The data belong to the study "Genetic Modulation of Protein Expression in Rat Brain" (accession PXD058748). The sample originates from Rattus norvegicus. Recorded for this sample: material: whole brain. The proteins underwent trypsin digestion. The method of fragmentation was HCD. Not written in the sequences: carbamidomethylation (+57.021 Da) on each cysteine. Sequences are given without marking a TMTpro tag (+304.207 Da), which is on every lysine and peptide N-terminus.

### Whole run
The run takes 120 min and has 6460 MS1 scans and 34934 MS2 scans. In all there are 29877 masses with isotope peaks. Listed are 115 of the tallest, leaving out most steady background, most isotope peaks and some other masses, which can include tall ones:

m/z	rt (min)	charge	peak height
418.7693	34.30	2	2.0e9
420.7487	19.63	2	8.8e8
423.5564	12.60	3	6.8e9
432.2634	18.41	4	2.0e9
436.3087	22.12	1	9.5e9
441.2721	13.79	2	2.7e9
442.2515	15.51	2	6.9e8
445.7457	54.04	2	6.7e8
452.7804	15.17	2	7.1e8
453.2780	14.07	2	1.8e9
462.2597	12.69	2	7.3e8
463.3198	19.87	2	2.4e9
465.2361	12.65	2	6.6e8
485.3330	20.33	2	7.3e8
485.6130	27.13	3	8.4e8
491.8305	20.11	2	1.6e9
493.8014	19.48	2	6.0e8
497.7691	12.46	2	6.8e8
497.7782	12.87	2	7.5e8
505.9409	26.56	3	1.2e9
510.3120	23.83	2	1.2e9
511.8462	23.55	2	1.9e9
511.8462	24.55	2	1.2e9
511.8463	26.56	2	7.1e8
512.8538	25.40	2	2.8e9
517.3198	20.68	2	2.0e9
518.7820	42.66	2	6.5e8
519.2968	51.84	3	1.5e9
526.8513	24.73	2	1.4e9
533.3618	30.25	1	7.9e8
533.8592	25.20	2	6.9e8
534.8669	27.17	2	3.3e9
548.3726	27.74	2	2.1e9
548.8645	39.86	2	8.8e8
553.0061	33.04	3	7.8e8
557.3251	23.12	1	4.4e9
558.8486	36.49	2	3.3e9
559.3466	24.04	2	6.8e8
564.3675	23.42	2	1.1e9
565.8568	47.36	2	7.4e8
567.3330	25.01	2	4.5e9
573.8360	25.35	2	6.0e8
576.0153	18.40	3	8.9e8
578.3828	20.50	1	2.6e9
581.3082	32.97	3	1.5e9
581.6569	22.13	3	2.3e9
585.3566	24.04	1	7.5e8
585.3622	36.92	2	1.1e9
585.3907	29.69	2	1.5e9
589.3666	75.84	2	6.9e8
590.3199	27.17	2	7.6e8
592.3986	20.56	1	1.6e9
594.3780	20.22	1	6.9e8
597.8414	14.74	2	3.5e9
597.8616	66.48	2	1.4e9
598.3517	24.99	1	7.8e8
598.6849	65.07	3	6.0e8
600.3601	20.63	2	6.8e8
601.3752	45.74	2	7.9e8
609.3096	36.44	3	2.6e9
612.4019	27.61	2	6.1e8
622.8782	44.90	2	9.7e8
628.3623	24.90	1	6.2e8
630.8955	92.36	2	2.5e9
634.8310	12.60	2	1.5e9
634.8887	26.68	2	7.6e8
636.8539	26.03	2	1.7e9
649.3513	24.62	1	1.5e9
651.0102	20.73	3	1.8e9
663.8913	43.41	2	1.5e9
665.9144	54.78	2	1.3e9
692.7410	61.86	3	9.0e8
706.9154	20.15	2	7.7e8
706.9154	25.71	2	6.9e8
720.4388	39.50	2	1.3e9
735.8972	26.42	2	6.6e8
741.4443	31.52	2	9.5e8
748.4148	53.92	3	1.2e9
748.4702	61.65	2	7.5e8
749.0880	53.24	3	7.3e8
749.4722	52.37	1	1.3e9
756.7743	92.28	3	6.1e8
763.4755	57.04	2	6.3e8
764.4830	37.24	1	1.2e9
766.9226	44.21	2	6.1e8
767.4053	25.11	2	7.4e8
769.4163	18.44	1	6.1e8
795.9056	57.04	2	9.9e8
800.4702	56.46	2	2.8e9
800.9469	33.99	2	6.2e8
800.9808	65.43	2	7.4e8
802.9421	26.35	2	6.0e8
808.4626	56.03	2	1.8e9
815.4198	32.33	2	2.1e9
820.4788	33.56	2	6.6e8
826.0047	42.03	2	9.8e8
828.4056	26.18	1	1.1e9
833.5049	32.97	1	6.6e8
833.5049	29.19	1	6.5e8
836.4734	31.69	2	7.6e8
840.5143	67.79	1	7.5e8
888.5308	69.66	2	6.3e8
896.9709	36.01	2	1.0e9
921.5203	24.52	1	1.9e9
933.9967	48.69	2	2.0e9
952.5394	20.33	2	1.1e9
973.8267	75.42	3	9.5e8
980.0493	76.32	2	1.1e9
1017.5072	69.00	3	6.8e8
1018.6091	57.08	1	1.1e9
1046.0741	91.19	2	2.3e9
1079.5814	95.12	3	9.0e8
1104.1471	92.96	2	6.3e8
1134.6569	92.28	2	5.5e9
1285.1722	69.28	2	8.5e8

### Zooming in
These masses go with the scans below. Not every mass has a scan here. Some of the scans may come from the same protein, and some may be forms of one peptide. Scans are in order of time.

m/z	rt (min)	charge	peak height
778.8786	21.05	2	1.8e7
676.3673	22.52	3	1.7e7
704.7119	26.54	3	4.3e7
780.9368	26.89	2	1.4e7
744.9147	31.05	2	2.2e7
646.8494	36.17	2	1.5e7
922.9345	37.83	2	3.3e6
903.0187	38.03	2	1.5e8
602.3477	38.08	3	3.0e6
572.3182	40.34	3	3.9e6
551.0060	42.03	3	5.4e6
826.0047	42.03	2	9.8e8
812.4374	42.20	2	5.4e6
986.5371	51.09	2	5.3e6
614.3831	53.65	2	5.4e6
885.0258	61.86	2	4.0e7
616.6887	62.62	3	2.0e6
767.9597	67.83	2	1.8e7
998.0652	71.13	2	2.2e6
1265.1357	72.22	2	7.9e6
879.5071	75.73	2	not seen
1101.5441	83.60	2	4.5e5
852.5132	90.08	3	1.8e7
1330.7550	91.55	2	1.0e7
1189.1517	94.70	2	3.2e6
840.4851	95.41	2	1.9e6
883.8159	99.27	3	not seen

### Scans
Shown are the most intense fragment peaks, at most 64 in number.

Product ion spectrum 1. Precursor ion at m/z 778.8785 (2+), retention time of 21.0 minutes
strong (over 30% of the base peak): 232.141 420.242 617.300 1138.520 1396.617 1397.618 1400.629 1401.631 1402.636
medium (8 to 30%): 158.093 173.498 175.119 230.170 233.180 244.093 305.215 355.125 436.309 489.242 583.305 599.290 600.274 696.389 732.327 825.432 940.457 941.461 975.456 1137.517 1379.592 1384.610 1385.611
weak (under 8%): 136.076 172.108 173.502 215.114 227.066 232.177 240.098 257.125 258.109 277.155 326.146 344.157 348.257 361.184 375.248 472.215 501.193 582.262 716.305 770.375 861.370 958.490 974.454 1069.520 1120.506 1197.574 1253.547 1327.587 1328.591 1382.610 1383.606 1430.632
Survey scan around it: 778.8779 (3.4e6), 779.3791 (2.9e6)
Interpretation: DYLEDQQEGR
Estimated probability: 99%
Protein: Squalene synthase (Fdft1, Q02769)
Annotation:
ion	m/z
imm. Y	136.076
y_1-NH3	158.093
y_1	175.119
y_2-NH3	215.114
y_2	232.141
int QE-H2O	240.098
int DQ	244.093
int QQ	257.125
int QE	258.109
int YL	277.155
tag ion	305.215
y_3-NH3	344.157
y_3	361.184
b_1	420.242
y_4-NH3	472.215
y_4	489.242
int EDQQ	501.193
b_2	583.305
y_5-H2O	599.290
y_5-NH3	600.274
y_5	617.300
b_3	696.389
y_6	732.327
b_4	825.432
y_7	861.370
b_5	940.457
y_8	974.454
y_9	1137.517

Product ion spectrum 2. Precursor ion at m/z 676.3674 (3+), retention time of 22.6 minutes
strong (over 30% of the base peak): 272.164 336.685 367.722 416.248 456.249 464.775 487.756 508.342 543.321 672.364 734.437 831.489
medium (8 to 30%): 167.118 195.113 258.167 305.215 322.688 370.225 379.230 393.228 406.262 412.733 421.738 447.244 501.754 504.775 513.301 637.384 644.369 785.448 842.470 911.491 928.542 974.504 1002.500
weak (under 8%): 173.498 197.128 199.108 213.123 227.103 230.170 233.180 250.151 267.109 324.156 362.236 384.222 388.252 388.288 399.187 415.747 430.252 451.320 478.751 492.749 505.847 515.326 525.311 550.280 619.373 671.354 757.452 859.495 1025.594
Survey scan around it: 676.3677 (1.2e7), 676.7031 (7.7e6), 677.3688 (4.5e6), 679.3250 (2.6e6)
Interpretation: THEIGCPPPPEGK
Estimated probability: 99%
Protein: Histidine-rich glycoprotein (Hrgl1, A6JS41)
Annotation:
ion	m/z
int PP-CO	167.118
int PP	195.113
int PE-CO	199.108
int PE	227.103
int HE	267.109
b_2++	272.164
tag ion	305.215
int PPE	324.156
b_3++	336.685
y_4++	367.722
b_4-H2O++	384.222
b_4++	393.228
b_1	406.262
b_5-H2O++	412.733
y_5++	416.248
b_5++	421.738
y_1	451.320
y_6++	464.775
b_6-H2O++	492.749
b_6++	501.754
y_2	508.342
y_7++	513.301
a_2	515.326
b_2-H2O	525.311
b_2	543.321
b_7++	550.280
y_3-H2O	619.373
y_3	637.384
a_3	644.369
b_3	672.364
y_4	734.437
a_4	757.452
b_4	785.448
y_5	831.489
b_5	842.470
y_6	928.542
a_6	974.504
b_6	1002.500
y_7	1025.594

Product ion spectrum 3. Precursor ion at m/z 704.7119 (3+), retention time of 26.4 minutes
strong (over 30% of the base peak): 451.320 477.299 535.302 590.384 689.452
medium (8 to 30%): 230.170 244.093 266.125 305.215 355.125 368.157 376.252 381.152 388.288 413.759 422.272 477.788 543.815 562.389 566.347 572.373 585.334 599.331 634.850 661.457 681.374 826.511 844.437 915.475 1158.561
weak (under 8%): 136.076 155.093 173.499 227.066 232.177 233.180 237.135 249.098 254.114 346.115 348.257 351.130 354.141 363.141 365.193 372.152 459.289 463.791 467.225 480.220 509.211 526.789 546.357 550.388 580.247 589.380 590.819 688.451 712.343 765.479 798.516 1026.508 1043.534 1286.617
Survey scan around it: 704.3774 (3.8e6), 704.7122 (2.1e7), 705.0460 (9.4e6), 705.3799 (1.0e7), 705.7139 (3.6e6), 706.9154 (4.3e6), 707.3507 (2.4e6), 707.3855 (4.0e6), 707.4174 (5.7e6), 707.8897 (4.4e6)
Interpretation: ATIVHQDQAYDDK
Estimated probability: 99%
Protein: Semaphorin-7A (Sema7a, A6J4Y5)
Annotation:
ion	m/z
imm. Y	136.076
int VH	237.135
int QD	244.093
int HQ	266.125
tag ion	305.215
a_1	348.257
int VHQ	365.193
int QDQ	372.152
b_1	376.252
int HQD	381.152
b_5++	413.759
y_1	451.320
b_2-H2O	459.289
b_2	477.299
b_6++	477.788
int VHQD	480.220
int HQDQ	509.211
b_7-NH3++	526.789
b_7++	535.302
a_3	562.389
y_2	566.347
b_3-H2O	572.373
b_3	590.384
b_8-NH3++	590.819
b_8++	599.331
b_9++	634.850
a_4	661.457
y_3	681.374
b_4	689.452
y_9++	712.343
a_5	798.516
b_5	826.511
y_4	844.437
y_5	915.475
y_6-NH3	1026.508
y_6	1043.534
y_7	1158.561
y_8	1286.617

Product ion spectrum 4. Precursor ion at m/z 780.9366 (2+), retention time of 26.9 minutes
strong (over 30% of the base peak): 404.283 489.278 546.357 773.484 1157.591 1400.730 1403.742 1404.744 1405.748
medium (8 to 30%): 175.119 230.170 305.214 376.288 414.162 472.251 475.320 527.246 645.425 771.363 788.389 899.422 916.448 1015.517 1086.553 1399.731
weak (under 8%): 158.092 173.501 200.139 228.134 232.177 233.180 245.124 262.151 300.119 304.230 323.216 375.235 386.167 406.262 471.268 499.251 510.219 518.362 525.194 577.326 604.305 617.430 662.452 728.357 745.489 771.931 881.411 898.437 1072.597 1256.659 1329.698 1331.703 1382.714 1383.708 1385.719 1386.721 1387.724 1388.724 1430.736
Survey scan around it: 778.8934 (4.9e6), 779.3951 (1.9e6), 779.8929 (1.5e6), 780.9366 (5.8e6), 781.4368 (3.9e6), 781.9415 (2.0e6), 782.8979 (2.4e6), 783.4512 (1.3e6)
Interpretation: VAAVQPSDNISR
Estimated probability: 99%
Protein: Pleckstrin homology domain containing A6 (Plekha6, A0A8I6AI30)
Annotation:
ion	m/z
y_1-NH3	158.092
y_1	175.119
int VQ-CO	200.139
int VQ	228.134
y_2-NH3	245.124
y_2	262.151
int PSD	300.119
tag ion	305.214
y_3	375.235
a_1	376.288
b_1	404.283
int PSDN	414.162
y_4-H2O	471.268
y_4-NH3	472.251
b_2	475.320
y_4	489.278
a_3	518.362
int PSDNI	527.246
b_3	546.357
y_5	604.305
a_4	617.430
b_4	645.425
a_5	745.489
y_7-NH3	771.363
prec-H2O++	771.931
b_5	773.484
y_7	788.389
y_8-H2O	898.437
y_8-NH3	899.422
y_8	916.448
y_9	1015.517
b_8	1072.597
y_10	1086.553
y_11	1157.591

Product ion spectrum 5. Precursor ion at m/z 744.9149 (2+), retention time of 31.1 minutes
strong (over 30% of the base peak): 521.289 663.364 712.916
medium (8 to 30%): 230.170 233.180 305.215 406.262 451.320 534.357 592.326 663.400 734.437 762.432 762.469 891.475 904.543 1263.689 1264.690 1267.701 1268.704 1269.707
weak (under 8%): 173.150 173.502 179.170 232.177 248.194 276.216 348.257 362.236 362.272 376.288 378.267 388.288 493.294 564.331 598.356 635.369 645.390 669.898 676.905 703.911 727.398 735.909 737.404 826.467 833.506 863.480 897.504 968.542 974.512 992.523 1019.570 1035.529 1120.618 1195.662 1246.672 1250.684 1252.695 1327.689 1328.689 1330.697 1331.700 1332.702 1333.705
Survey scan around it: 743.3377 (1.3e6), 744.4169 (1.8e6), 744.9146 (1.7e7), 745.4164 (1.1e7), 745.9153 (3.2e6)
Interpretation: TDAAVEM[+15.9949]K
Estimated probability: 99%
Protein: Drebrin (Dbn1, Q07266)
Annotation:
ion	m/z
tag ion	305.215
a_1	378.267
b_1	406.262
y_1	451.320
a_2	493.294
b_2	521.289
y_2-CH4SO	534.357
a_3	564.331
b_3	592.326
y_2	598.356
a_4	635.369
b_4	663.364
y_3-CH4SO	663.400
prec-CH4SO++	712.916
y_3	727.398
a_5	734.437
prec-H2O++	735.909
b_5	762.432
y_4-CH4SO	762.469
y_4	826.467
y_5-CH4SO	833.506
a_6	863.480
b_6	891.475
y_5	897.504
y_6-CH4SO	904.543
y_6	968.542
b_7-CH4SO	974.512
y_7-CH4SO	1019.570

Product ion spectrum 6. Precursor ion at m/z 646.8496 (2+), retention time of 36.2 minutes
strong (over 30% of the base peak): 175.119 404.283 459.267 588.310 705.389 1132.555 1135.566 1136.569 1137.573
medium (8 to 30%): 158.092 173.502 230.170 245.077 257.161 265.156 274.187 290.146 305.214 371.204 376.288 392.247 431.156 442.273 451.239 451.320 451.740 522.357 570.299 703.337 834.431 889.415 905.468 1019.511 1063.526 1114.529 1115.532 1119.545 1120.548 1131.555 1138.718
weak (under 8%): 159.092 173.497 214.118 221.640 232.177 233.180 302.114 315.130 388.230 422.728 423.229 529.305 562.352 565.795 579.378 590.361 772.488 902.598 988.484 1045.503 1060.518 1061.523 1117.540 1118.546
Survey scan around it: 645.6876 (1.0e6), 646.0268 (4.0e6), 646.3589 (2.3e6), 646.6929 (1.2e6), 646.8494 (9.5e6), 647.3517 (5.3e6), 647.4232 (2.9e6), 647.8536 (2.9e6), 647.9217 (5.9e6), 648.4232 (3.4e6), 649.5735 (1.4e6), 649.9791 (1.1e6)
Interpretation: VWDEANVR
Estimated probability: 99%
Protein: Serine dehydratase-like (Sdsl, A0A6N3IN21)
Annotation:
ion	m/z
y_1-NH3	158.092
imm. W	159.092
y_1	175.119
int NV	214.118
int DE	245.077
y_2-NH3	257.161
y_2	274.187
int WD	302.114
tag ion	305.214
int EAN	315.130
y_3-NH3	371.204
a_1	376.288
y_3	388.230
b_1	404.283
int WDE	431.156
y_4	459.267
y_5-H2O	570.299
y_5	588.310
b_2	590.361
y_6	703.337
b_3	705.389
b_4	834.431
y_7	889.415
b_5	905.468
b_6	1019.511

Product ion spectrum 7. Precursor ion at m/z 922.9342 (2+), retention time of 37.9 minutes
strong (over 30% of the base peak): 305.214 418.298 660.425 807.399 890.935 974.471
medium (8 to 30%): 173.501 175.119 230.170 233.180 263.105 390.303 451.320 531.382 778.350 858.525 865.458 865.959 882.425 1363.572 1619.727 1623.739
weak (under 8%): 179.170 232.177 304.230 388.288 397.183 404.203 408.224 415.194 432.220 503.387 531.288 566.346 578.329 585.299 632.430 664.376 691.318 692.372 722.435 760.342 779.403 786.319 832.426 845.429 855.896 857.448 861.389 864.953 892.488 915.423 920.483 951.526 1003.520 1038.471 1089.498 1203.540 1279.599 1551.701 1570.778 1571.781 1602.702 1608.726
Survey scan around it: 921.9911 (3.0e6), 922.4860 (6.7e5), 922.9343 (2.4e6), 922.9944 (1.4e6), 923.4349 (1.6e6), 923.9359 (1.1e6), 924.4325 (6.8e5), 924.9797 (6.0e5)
Interpretation: LCNDLM[+15.9949]SCVQER
Estimated probability: 99%
Protein: Protein kinase C and casein kinase substrate in neurons protein 1 (Pacsin1, Q9Z0W5)
Annotation:
ion	m/z
y_1	175.119
tag ion	305.214
a_1	390.303
y_3-NH3	415.194
b_1	418.298
y_3	432.220
y_4	531.288
b_2	578.329
a_3	664.376
y_5	691.318
b_3	692.372
y_6-H2O	760.342
y_6	778.350
a_4	779.403
b_4	807.399
y_7-CH4SO	861.389
prec-CH4SO++	890.935
a_5	892.488
b_5	920.483
y_8-CH4SO	974.471
b_6-CH4SO	1003.520
y_8	1038.471
y_9-CH4SO	1089.498
y_10-CH4SO	1203.540
y_11-CH4SO	1363.572

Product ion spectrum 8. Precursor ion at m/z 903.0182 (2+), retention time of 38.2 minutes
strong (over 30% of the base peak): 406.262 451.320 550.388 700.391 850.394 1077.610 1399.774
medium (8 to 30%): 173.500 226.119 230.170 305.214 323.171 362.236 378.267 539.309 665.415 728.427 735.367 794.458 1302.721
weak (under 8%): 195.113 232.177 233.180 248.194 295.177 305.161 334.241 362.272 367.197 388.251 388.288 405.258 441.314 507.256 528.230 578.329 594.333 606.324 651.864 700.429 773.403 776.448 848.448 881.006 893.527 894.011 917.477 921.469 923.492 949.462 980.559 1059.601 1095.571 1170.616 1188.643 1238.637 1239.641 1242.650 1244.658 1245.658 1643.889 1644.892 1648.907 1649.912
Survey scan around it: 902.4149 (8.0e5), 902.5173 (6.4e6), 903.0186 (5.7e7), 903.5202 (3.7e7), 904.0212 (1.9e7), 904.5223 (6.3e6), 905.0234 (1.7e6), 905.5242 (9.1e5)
Interpretation: TPPQPSVEDVK
Estimated probability: 99%
Protein: Dmx-like 2 (Dmxl2, F1M3W5)
Annotation:
ion	m/z
int PP	195.113
int PQ	226.119
tag ion	305.214
int PPQ	323.171
a_1	378.267
b_1	406.262
y_1	451.320
int PPQPS	507.256
int PSVED	528.230
y_7++	539.309
y_2	550.388
y_8-H2O++	594.333
int PPQPSV	606.324
y_9++	651.864
y_3	665.415
y_10++	700.391
a_4	700.429
b_4	728.427
y_4-H2O	776.448
y_4	794.458
y_5	893.527
prec-H2O++	894.011
y_6	980.559
y_7-H2O	1059.601
y_7	1077.610
y_8-NH3	1188.643
y_9	1302.721
y_10	1399.774

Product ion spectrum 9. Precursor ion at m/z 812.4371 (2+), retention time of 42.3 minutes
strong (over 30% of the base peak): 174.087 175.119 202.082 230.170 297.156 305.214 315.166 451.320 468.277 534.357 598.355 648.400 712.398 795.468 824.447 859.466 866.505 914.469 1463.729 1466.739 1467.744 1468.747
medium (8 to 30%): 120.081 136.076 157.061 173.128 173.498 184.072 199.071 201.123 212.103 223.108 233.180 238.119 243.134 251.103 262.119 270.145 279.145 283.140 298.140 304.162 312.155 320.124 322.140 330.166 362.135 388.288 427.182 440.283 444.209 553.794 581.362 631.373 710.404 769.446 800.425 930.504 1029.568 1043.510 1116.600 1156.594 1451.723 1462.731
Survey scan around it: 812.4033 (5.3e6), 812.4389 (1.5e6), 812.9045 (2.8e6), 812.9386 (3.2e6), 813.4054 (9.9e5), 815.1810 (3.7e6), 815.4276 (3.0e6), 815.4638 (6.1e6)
Interpretation: YLENPNALTER
Estimated probability: 99%
Protein: KN motif and ankyrin repeat domain-containing protein 2 (Kank2, D3ZD05)
Annotation:
ion	m/z
imm. Y	136.076
y_1	175.119
y_2	304.162
tag ion	305.214
a_1	440.283
b_1	468.277
b_2	581.362
b_3	710.404
y_7	800.425
b_4	824.447
y_8	914.469
y_9	1043.510
y_10	1156.594

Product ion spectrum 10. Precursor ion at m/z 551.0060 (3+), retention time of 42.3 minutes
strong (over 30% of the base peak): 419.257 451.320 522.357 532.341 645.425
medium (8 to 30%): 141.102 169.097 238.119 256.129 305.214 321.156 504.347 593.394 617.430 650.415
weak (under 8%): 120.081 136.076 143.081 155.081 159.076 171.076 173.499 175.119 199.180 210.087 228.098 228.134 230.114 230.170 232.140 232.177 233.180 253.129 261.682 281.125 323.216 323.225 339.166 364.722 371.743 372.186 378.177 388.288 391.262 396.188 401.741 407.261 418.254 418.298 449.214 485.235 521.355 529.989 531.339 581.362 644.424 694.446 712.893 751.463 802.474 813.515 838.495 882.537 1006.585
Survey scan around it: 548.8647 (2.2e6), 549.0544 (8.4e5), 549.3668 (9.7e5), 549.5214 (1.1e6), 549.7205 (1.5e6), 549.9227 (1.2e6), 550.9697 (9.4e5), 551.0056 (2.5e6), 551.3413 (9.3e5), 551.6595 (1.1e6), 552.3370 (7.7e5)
Interpretation: NIIPASTGAAK
Estimated probability: 99%
Protein: Glyceraldehyde-3-phosphate dehydrogenase (Gapdh, P04797)
Annotation:
ion	m/z
int PA-CO	141.102
int AA	143.081
int AS	159.076
int PA	169.097
int TGA	230.114
int PAS-H2O	238.119
int PAS	256.129
y_2++	261.682
tag ion	305.214
a_1	391.262
b_1	419.257
y_1	451.320
int PASTGA	485.235
a_2	504.347
y_2	522.357
b_2	532.341
y_3	593.394
a_3	617.430
b_3	645.425
y_4	650.415
y_5	751.463
b_5	813.515
y_6	838.495
b_6-H2O	882.537
y_8	1006.585

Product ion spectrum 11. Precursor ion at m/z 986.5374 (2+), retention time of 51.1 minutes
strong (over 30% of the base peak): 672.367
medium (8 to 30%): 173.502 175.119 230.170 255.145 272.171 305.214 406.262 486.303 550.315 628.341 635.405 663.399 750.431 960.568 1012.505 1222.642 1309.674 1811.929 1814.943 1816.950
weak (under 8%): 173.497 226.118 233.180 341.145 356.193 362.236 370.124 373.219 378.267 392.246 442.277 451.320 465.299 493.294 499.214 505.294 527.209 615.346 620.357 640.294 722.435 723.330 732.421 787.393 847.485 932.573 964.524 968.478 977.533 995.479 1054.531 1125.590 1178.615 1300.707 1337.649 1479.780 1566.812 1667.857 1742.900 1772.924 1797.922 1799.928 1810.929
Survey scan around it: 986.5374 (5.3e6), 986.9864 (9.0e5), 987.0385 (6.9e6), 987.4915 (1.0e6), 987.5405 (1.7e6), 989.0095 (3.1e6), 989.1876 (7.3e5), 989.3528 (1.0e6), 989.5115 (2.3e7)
Interpretation: TSGISPLPQDGELTPR
Estimated probability: 99%
Protein: E3 ubiquitin-protein ligase RNF130 (Rnf130, Q6Y290)
Annotation:
ion	m/z
y_1	175.119
int PQ	226.118
y_2-NH3	255.145
y_2	272.171
tag ion	305.214
int PQD	341.145
y_3-NH3	356.193
y_3	373.219
a_1	378.267
b_1	406.262
a_2	465.299
y_4	486.303
b_2	493.294
int PQDGE	527.209
b_3	550.315
y_5	615.346
a_4	635.405
int PQDGEL	640.294
b_4	663.399
y_6	672.367
a_5	722.435
b_5-H2O	732.421
b_5	750.431
y_7	787.393
b_6	847.485
a_7	932.573
b_7	960.568
prec-H2O++	977.533
y_9-NH3	995.479
y_9	1012.505
y_10	1125.590
y_11	1222.642
b_10	1300.707
y_12	1309.674
y_14	1479.780
y_15	1566.812

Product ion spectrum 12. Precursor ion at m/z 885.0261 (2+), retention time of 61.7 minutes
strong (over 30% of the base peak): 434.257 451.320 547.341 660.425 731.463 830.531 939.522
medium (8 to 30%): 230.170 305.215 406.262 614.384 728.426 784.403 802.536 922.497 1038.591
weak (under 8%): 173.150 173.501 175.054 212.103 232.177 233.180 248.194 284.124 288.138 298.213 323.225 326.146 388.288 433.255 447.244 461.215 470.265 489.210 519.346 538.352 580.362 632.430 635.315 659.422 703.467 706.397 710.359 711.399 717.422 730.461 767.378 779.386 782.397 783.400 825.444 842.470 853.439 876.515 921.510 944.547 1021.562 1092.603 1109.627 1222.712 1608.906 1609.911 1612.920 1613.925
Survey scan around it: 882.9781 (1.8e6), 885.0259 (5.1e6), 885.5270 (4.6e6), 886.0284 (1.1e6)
Interpretation: ELLAVPNNYK
Estimated probability: 99%
Protein: Phosphoserine aminotransferase (Psat1, A0A0G2KAC0)
Annotation:
ion	m/z
int PN	212.103
int LLA	298.213
tag ion	305.215
int PNN	326.146
a_1	406.262
b_1	434.257
y_1	451.320
y_5++	470.265
int PNNY	489.210
a_2	519.346
b_2	547.341
y_2	614.384
a_3	632.430
b_3	660.425
a_4	703.467
y_3-NH3	711.399
y_3	728.426
b_4	731.463
a_5	802.536
y_4-NH3	825.444
b_5	830.531
y_4	842.470
prec-NH3++	876.515
y_5-NH3	922.497
y_5	939.522
y_6-NH3	1021.562
y_6	1038.591
y_7-NH3	1092.603
y_7	1109.627
y_8	1222.712

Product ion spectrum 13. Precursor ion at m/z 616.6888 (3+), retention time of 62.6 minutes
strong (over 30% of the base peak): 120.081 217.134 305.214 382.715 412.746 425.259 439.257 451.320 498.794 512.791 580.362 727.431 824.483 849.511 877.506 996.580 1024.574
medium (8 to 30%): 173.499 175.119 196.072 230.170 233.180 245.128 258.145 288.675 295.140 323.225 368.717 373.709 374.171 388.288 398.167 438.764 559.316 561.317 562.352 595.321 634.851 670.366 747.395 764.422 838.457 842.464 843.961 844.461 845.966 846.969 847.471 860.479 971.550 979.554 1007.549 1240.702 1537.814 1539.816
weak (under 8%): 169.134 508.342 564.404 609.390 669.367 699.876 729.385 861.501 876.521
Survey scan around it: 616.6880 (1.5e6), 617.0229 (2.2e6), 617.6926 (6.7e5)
Interpretation: RDTSLFPFEK
Estimated probability: 99%
Protein: Large ribosomal subunit protein mL40 (Mrpl40, P83565)
Annotation:
ion	m/z
imm. F	120.081
int FP-CO	217.134
int FP	245.128
b_2++	288.675
tag ion	305.214
b_4-H2O++	373.709
int PFE	374.171
b_4++	382.715
y_4++	412.746
b_5++	439.257
y_1	451.320
b_6++	512.791
b_2-NH3	559.316
b_7++	561.317
y_2-H2O	562.352
y_2	580.362
b_8++	634.851
y_3	727.431
b_4-NH3	747.395
b_4	764.422
y_4	824.483
a_5	849.511
b_5-NH3	860.479
b_5	877.506
y_5	971.550
a_6	996.580
b_6-NH3	1007.549
b_6	1024.574

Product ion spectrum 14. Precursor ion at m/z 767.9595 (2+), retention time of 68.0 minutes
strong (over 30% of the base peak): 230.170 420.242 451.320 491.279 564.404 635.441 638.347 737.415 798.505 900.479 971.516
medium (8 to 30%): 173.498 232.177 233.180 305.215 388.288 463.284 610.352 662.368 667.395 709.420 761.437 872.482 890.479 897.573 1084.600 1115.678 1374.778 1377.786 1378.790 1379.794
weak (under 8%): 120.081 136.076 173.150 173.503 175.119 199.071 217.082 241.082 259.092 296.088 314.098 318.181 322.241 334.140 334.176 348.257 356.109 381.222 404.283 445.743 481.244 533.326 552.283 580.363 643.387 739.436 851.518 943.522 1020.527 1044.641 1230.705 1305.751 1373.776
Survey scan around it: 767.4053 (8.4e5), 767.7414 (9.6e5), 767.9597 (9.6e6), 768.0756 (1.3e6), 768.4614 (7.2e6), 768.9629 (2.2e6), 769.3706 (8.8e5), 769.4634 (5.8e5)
Interpretation: DAFVYAIK
Estimated probability: 99%
Protein: Transmembrane 9 superfamily member (Tm9sf3, D3ZUD8)
Annotation:
ion	m/z
imm. F	120.081
imm. Y	136.076
tag ion	305.215
int AFV	318.181
int VYA	334.176
b_1	420.242
y_1	451.320
a_2	463.284
int AFVY	481.244
b_2	491.279
y_2	564.404
a_3	610.352
y_3	635.441
b_3	638.347
a_4	709.420
b_4	737.415
y_4	798.505
a_5	872.482
y_5	897.573
b_5	900.479
a_6	943.522
b_6	971.516
y_6	1044.641
b_7	1084.600
y_7	1115.678
Probably mixed in: VEEVEEDSEVLASEK (3+), giving b_2 533.326, y_2 580.363, b_3 662.368, y_3 667.395, b_4 761.437, y_5 851.518, b_5 890.479

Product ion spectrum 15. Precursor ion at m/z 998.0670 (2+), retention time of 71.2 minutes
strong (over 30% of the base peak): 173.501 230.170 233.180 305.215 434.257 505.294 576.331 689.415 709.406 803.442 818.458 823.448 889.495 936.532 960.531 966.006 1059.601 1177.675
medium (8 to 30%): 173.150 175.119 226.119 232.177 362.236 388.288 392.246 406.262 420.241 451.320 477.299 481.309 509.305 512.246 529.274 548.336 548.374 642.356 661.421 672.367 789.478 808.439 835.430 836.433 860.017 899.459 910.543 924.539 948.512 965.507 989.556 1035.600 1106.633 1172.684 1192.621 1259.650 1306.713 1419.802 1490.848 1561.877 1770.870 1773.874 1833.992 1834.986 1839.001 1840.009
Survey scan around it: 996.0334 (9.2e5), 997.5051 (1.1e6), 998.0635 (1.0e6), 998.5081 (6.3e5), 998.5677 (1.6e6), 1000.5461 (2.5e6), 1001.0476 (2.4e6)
Interpretation: EAALEAAVLNKEE
Estimated probability: 99%
Protein: Family with sequence similarity 120 member A (Fam120a, D4AB03)
Annotation:
ion	m/z
tag ion	305.215
a_1	406.262
b_1	434.257
a_2	477.299
b_2	505.294
a_3	548.336
b_3	576.331
a_4	661.421
b_4	689.415
y_3	709.406
int LNKE	789.478
b_5	818.458
y_4	823.448
b_11++	860.017
b_6	889.495
b_12++	924.539
y_5	936.532
b_7	960.531
prec-NH3++	989.556
y_6	1035.600
b_8	1059.601
y_7	1106.633
b_9	1172.684
y_8	1177.675
y_9	1306.713
y_10	1419.802
y_11	1490.848
y_12	1561.877

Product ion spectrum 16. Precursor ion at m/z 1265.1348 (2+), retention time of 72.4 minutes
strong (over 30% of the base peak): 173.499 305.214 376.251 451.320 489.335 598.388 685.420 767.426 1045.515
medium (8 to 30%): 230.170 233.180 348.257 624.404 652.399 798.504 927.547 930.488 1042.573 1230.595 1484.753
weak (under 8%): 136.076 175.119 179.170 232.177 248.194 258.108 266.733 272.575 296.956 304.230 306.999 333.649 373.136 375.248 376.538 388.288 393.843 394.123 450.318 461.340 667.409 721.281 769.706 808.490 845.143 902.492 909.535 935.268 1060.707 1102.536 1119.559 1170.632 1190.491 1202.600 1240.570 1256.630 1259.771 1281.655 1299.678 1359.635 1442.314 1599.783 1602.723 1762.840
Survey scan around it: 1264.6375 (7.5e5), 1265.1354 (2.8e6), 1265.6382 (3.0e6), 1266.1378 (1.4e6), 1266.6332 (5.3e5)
Interpretation: ALYDYDGQEQDELSFK
Estimated probability: 99%
Protein: Protein kinase C and casein kinase substrate in neurons protein 1 (Pacsin1, Q9Z0W5)
Annotation:
ion	m/z
imm. Y	136.076
int QE	258.108
tag ion	305.214
a_1	348.257
int EQD	373.136
b_1	376.251
int DYD	394.123
y_1	451.320
a_2	461.340
b_2	489.335
y_2	598.388
a_3	624.404
b_3	652.399
y_3-H2O	667.409
y_3	685.420
b_4	767.426
y_4	798.504
a_5	902.492
y_5-H2O	909.535
y_5	927.547
b_5	930.488
y_6	1042.573
b_6	1045.515
b_7	1102.536
y_7	1170.632
a_8	1202.600
b_8	1230.595
prec-NH3++	1256.630
y_8-H2O	1281.655
y_8	1299.678
b_9	1359.635
y_10	1484.753
y_11	1599.783
b_11	1602.723
y_12	1762.840

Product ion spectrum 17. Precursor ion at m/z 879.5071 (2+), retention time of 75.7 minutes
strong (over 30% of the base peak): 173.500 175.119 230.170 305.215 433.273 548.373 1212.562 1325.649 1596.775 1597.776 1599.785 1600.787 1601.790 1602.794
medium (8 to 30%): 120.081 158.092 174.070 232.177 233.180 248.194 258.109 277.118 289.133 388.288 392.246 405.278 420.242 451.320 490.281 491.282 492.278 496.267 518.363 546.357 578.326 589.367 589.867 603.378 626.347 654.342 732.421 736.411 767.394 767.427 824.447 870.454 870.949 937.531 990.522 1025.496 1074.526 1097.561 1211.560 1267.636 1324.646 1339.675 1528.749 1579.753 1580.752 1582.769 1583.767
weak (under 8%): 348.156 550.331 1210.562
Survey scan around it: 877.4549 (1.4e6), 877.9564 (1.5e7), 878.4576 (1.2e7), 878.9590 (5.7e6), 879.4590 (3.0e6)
Interpretation: DAYIGLCLPK
Estimated probability: 90%
Protein: PAX3 and PAX7 binding protein 1 (Paxbp1, D4A8C8)
Annotation:
ion	m/z
tag ion	305.215
a_1	392.246
b_1	420.242
y_1	451.320
b_2	491.282
y_2	548.373
a_3	626.347
b_3	654.342
b_4	767.427
b_5	824.447
b_6	937.531
b_7	1097.561

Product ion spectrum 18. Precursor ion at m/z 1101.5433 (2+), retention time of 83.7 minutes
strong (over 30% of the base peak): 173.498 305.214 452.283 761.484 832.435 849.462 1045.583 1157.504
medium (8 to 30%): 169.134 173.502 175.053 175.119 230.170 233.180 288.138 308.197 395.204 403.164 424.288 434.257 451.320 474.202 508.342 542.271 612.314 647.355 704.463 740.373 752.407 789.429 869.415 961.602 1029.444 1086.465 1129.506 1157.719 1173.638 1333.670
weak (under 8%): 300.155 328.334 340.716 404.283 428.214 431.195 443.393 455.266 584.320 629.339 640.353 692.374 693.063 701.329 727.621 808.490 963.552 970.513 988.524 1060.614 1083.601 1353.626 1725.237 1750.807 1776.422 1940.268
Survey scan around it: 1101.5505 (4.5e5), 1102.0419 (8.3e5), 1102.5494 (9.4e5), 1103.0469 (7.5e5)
Interpretation: FCQECGAPVPPIFGYR
Estimated probability: 99%
Protein: Double zinc ribbon and ankyrin repeat-containing protein 1 (Dzank1, D4A039)
Annotation:
ion	m/z
y_1	175.119
tag ion	305.214
int PPI	308.197
y_3	395.204
a_1	424.288
b_1	452.283
int PPIF	455.266
y_4	542.271
a_2	584.320
b_2	612.314
b_3	740.373
y_6	752.407
y_7-NH3	832.435
y_7	849.462
b_4	869.415
b_5	1029.444
y_9	1045.583
b_6	1086.465
a_7	1129.506
b_7	1157.504
y_11	1173.638
y_12	1333.670
b_9	1353.626
y_15	1750.807

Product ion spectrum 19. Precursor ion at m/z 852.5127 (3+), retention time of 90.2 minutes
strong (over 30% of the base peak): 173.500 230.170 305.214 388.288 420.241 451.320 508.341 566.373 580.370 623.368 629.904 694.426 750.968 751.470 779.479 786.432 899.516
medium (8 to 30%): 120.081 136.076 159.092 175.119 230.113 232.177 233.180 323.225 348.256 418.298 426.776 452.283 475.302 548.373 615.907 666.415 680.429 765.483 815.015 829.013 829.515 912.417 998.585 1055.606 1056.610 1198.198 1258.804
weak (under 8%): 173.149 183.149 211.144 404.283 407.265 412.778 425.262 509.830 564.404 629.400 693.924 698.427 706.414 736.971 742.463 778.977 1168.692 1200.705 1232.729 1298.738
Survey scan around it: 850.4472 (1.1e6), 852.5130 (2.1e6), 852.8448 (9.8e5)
Interpretation: DKPPLVELGVLYDGK
Estimated probability: 99%
Protein: DENN domain containing 4B (Dennd4b, F1LTT7)
Annotation:
ion	m/z
imm. Y	136.076
int PL-CO	183.149
int PL	211.144
tag ion	305.214
int PPLV	407.265
b_1	420.241
b_2++	426.776
y_1	451.320
b_3++	475.302
y_2	508.341
b_5++	580.370
y_3	623.368
b_6++	629.904
b_7++	694.426
b_8++	750.968
b_8++ M+1	751.470
b_9++	779.479
y_4	786.432
b_10++	829.013
b_10++ M+1	829.515
y_5	899.516
y_6	998.585
y_7	1055.606
y_7 M+1	1056.610
y_8	1168.692
b_6	1258.804

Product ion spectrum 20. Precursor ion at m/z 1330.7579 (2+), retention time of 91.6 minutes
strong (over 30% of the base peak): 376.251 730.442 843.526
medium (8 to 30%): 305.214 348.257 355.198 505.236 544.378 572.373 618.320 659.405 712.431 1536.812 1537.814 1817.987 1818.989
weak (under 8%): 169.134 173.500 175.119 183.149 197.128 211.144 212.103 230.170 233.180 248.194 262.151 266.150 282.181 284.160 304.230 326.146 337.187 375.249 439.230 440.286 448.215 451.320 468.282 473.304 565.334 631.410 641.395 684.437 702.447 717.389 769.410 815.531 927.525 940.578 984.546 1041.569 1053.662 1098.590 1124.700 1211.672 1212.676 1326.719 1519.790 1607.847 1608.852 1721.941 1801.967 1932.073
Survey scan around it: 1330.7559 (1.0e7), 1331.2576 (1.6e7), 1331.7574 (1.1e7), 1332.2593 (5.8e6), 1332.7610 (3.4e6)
Interpretation: APVSALPLAPNNLGGGPIVLGGESR
Estimated probability: 99%
Protein: Syntaxin-5 (Stx5, Q08851)
Annotation:
ion	m/z
int PV-CO	169.134
y_1	175.119
int LP-CO	183.149
int PV	197.128
int LP	211.144
int PN	212.103
y_2	262.151
int PVS-H2O	266.150
int ALP	282.181
int PVS	284.160
tag ion	305.214
int PNN	326.146
a_1	348.257
int PVSA	355.198
b_1	376.251
int PNNL	439.230
y_4	448.215
int PVSAL	468.282
b_2	473.304
y_5	505.236
a_3	544.378
int PVSALP	565.334
b_3	572.373
y_6	618.320
a_4	631.410
b_4-H2O	641.395
b_4	659.405
a_5	702.447
b_5-H2O	712.431
y_7	717.389
b_5	730.442
a_6	815.531
b_6	843.526
y_9	927.525
b_7	940.578
y_10	984.546
y_11	1041.569
b_8	1053.662
y_12	1098.590
b_9	1124.700
y_13	1211.672
y_13 M+1	1212.676
y_16-NH3	1519.790
y_16	1536.812
y_16 M+1	1537.814
y_17	1607.847
y_17 M+1	1608.852
y_19	1817.987

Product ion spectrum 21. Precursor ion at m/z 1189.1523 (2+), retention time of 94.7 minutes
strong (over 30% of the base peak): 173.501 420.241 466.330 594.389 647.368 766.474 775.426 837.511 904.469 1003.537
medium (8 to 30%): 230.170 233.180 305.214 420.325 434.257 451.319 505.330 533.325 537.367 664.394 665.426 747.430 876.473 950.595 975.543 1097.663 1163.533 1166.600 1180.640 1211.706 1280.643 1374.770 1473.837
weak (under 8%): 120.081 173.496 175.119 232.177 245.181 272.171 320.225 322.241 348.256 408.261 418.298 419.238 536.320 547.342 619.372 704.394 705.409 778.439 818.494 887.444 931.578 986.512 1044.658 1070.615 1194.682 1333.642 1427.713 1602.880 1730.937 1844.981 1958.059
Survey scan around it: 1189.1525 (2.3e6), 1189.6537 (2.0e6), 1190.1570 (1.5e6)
Interpretation: EITGLLLAVPSCDISLTDR
Estimated probability: 90%
Protein: KN motif and ankyrin repeat domain-containing protein 2 (Kank2, D3ZD05)
Annotation:
ion	m/z
y_1	175.119
tag ion	305.214
b_1	434.257
b_2	547.342
y_6	704.394
b_4	705.409
b_5	818.494
b_6	931.578
b_7	1044.658
y_10	1163.533
prec-NH3++	1180.640
y_12	1333.642

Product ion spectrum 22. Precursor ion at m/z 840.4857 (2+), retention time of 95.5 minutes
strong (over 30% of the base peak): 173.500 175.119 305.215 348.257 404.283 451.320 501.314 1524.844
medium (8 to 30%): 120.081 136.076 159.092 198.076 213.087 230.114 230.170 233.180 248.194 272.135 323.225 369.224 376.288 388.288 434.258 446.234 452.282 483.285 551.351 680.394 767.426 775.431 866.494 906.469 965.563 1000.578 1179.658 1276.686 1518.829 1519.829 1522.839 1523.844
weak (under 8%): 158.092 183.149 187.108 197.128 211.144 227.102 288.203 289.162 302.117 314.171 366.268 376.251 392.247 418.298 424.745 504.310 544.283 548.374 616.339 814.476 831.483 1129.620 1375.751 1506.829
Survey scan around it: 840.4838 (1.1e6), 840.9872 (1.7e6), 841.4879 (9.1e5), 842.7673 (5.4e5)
Interpretation: VFESVVVDVLNR
Estimated probability: 99%
Protein: Vacuolar protein sorting 13 homolog A (Vps13a, A0A8I5ZVN0)
Annotation:
ion	m/z
imm. F	120.081
y_1-NH3	158.092
y_1	175.119
y_2-NH3	272.135
y_2	289.162
tag ion	305.215
int VVD	314.171
a_1	376.288
b_1	404.283
y_4	501.314
b_2	551.351
y_5	616.339
b_3	680.394
b_4	767.426
y_7	814.476
prec-H2O++	831.483
b_5	866.494
b_6	965.563
y_9	1000.578
y_10	1129.620
b_8	1179.658
y_11	1276.686

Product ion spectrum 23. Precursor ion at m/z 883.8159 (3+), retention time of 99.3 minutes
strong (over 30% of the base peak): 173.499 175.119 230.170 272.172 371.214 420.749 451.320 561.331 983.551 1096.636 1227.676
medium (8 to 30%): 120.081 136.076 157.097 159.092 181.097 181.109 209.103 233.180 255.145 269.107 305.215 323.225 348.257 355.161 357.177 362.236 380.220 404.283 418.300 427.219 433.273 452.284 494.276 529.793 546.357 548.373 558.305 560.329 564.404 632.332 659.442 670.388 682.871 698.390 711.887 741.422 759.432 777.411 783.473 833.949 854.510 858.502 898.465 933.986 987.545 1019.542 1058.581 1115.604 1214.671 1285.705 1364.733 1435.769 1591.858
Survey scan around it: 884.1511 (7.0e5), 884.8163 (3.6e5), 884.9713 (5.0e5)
Interpretation: GAQPTVEAGVAHMIEALGVLEPR
Estimated probability: 99%
Protein: DENN domain containing 4B (Dennd4b, F1LTT7)
Annotation:
ion	m/z
int GV	157.097
y_1	175.119
int AH-CO	181.109
int AH	209.103
y_2-NH3	255.145
int HM	269.107
y_2	272.172
tag ion	305.215
int VEAG	357.177
b_1	362.236
int PTVE	427.219
b_2	433.273
b_3	561.331
y_6	670.388
y_12++	682.871
b_12++	711.887
b_5-H2O	741.422
b_5	759.432
b_13++	777.411
y_7	783.473
b_14++	833.949
y_8	854.510
b_6	858.502
b_15++	898.465
b_16++	933.986
y_9	983.551
b_7	987.545
b_8	1058.581
y_10	1096.636
b_9	1115.604
b_10	1214.671
y_11	1227.676
b_11	1285.705
y_12	1364.733
y_13	1435.769
y_15	1591.858

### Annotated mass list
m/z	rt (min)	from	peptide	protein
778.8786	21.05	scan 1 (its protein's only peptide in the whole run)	DYLEDQQEGR	Fdft1 (rests on one peptide)
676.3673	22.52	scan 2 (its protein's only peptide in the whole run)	THEIGCPPPPEGK	Hrgl1 (rests on one peptide)
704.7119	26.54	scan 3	ATIVHQDQAYDDK	Sema7a
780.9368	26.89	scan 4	VAAVQPSDNISR	Plekha6
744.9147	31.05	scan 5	TDAAVEM[+15.9949]K	Dbn1
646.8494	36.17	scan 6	VWDEANVR	Sdsl
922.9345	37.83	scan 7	LCNDLM[+15.9949]SCVQER	Pacsin1
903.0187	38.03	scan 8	TPPQPSVEDVK	Dmxl2
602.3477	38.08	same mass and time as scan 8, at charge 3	TPPQPSVEDVK	Dmxl2
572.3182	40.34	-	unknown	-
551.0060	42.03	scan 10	NIIPASTGAAK	Gapdh
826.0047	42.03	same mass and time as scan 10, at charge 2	NIIPASTGAAK	Gapdh
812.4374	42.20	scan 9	YLENPNALTER	Kank2
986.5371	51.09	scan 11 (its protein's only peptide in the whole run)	TSGISPLPQDGELTPR	Rnf130 (rests on one peptide)
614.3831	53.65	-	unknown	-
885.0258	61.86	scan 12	ELLAVPNNYK	Psat1
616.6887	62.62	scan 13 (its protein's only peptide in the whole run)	RDTSLFPFEK	Mrpl40 (rests on one peptide)
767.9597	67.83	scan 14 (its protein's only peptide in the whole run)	DAFVYAIK	Tm9sf3 (rests on one peptide)
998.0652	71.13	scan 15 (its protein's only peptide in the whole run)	EAALEAAVLNKEE	Fam120a (rests on one peptide)
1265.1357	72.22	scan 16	ALYDYDGQEQDELSFK	Pacsin1
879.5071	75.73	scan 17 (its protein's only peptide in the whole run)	DAYIGLCLPK	Paxbp1 (rests on one peptide)
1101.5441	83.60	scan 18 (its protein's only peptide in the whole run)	FCQECGAPVPPIFGYR	Dzank1 (rests on one peptide)
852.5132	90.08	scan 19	DKPPLVELGVLYDGK	Dennd4b
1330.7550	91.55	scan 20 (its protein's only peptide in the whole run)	APVSALPLAPNNLGGGPIVLGGESR	Stx5 (rests on one peptide)
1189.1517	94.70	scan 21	EITGLLLAVPSCDISLTDR	Kank2
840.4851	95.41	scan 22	VFESVVVDVLNR	Vps13a
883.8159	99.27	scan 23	GAQPTVEAGVAHMIEALGVLEPR	Dennd4b

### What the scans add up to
- Scans 7 and 16: 2 peptides of Protein kinase C and casein kinase substrate in neurons protein 1 (Pacsin1, Q9Z0W5). These scans cover residues 35-46 and 389-404 of its 441 residues.
- Scans 9 and 21: 2 peptides of KN motif and ankyrin repeat domain-containing protein 2 (Kank2, D3ZD05). These scans cover residues 600-610 and 782-800 of its 847 residues.
- Scans 19 and 23: 2 peptides of DENN domain containing 4B (Dennd4b, F1LTT7). These scans cover residues 109-123 and 982-1004 of its 1514 residues.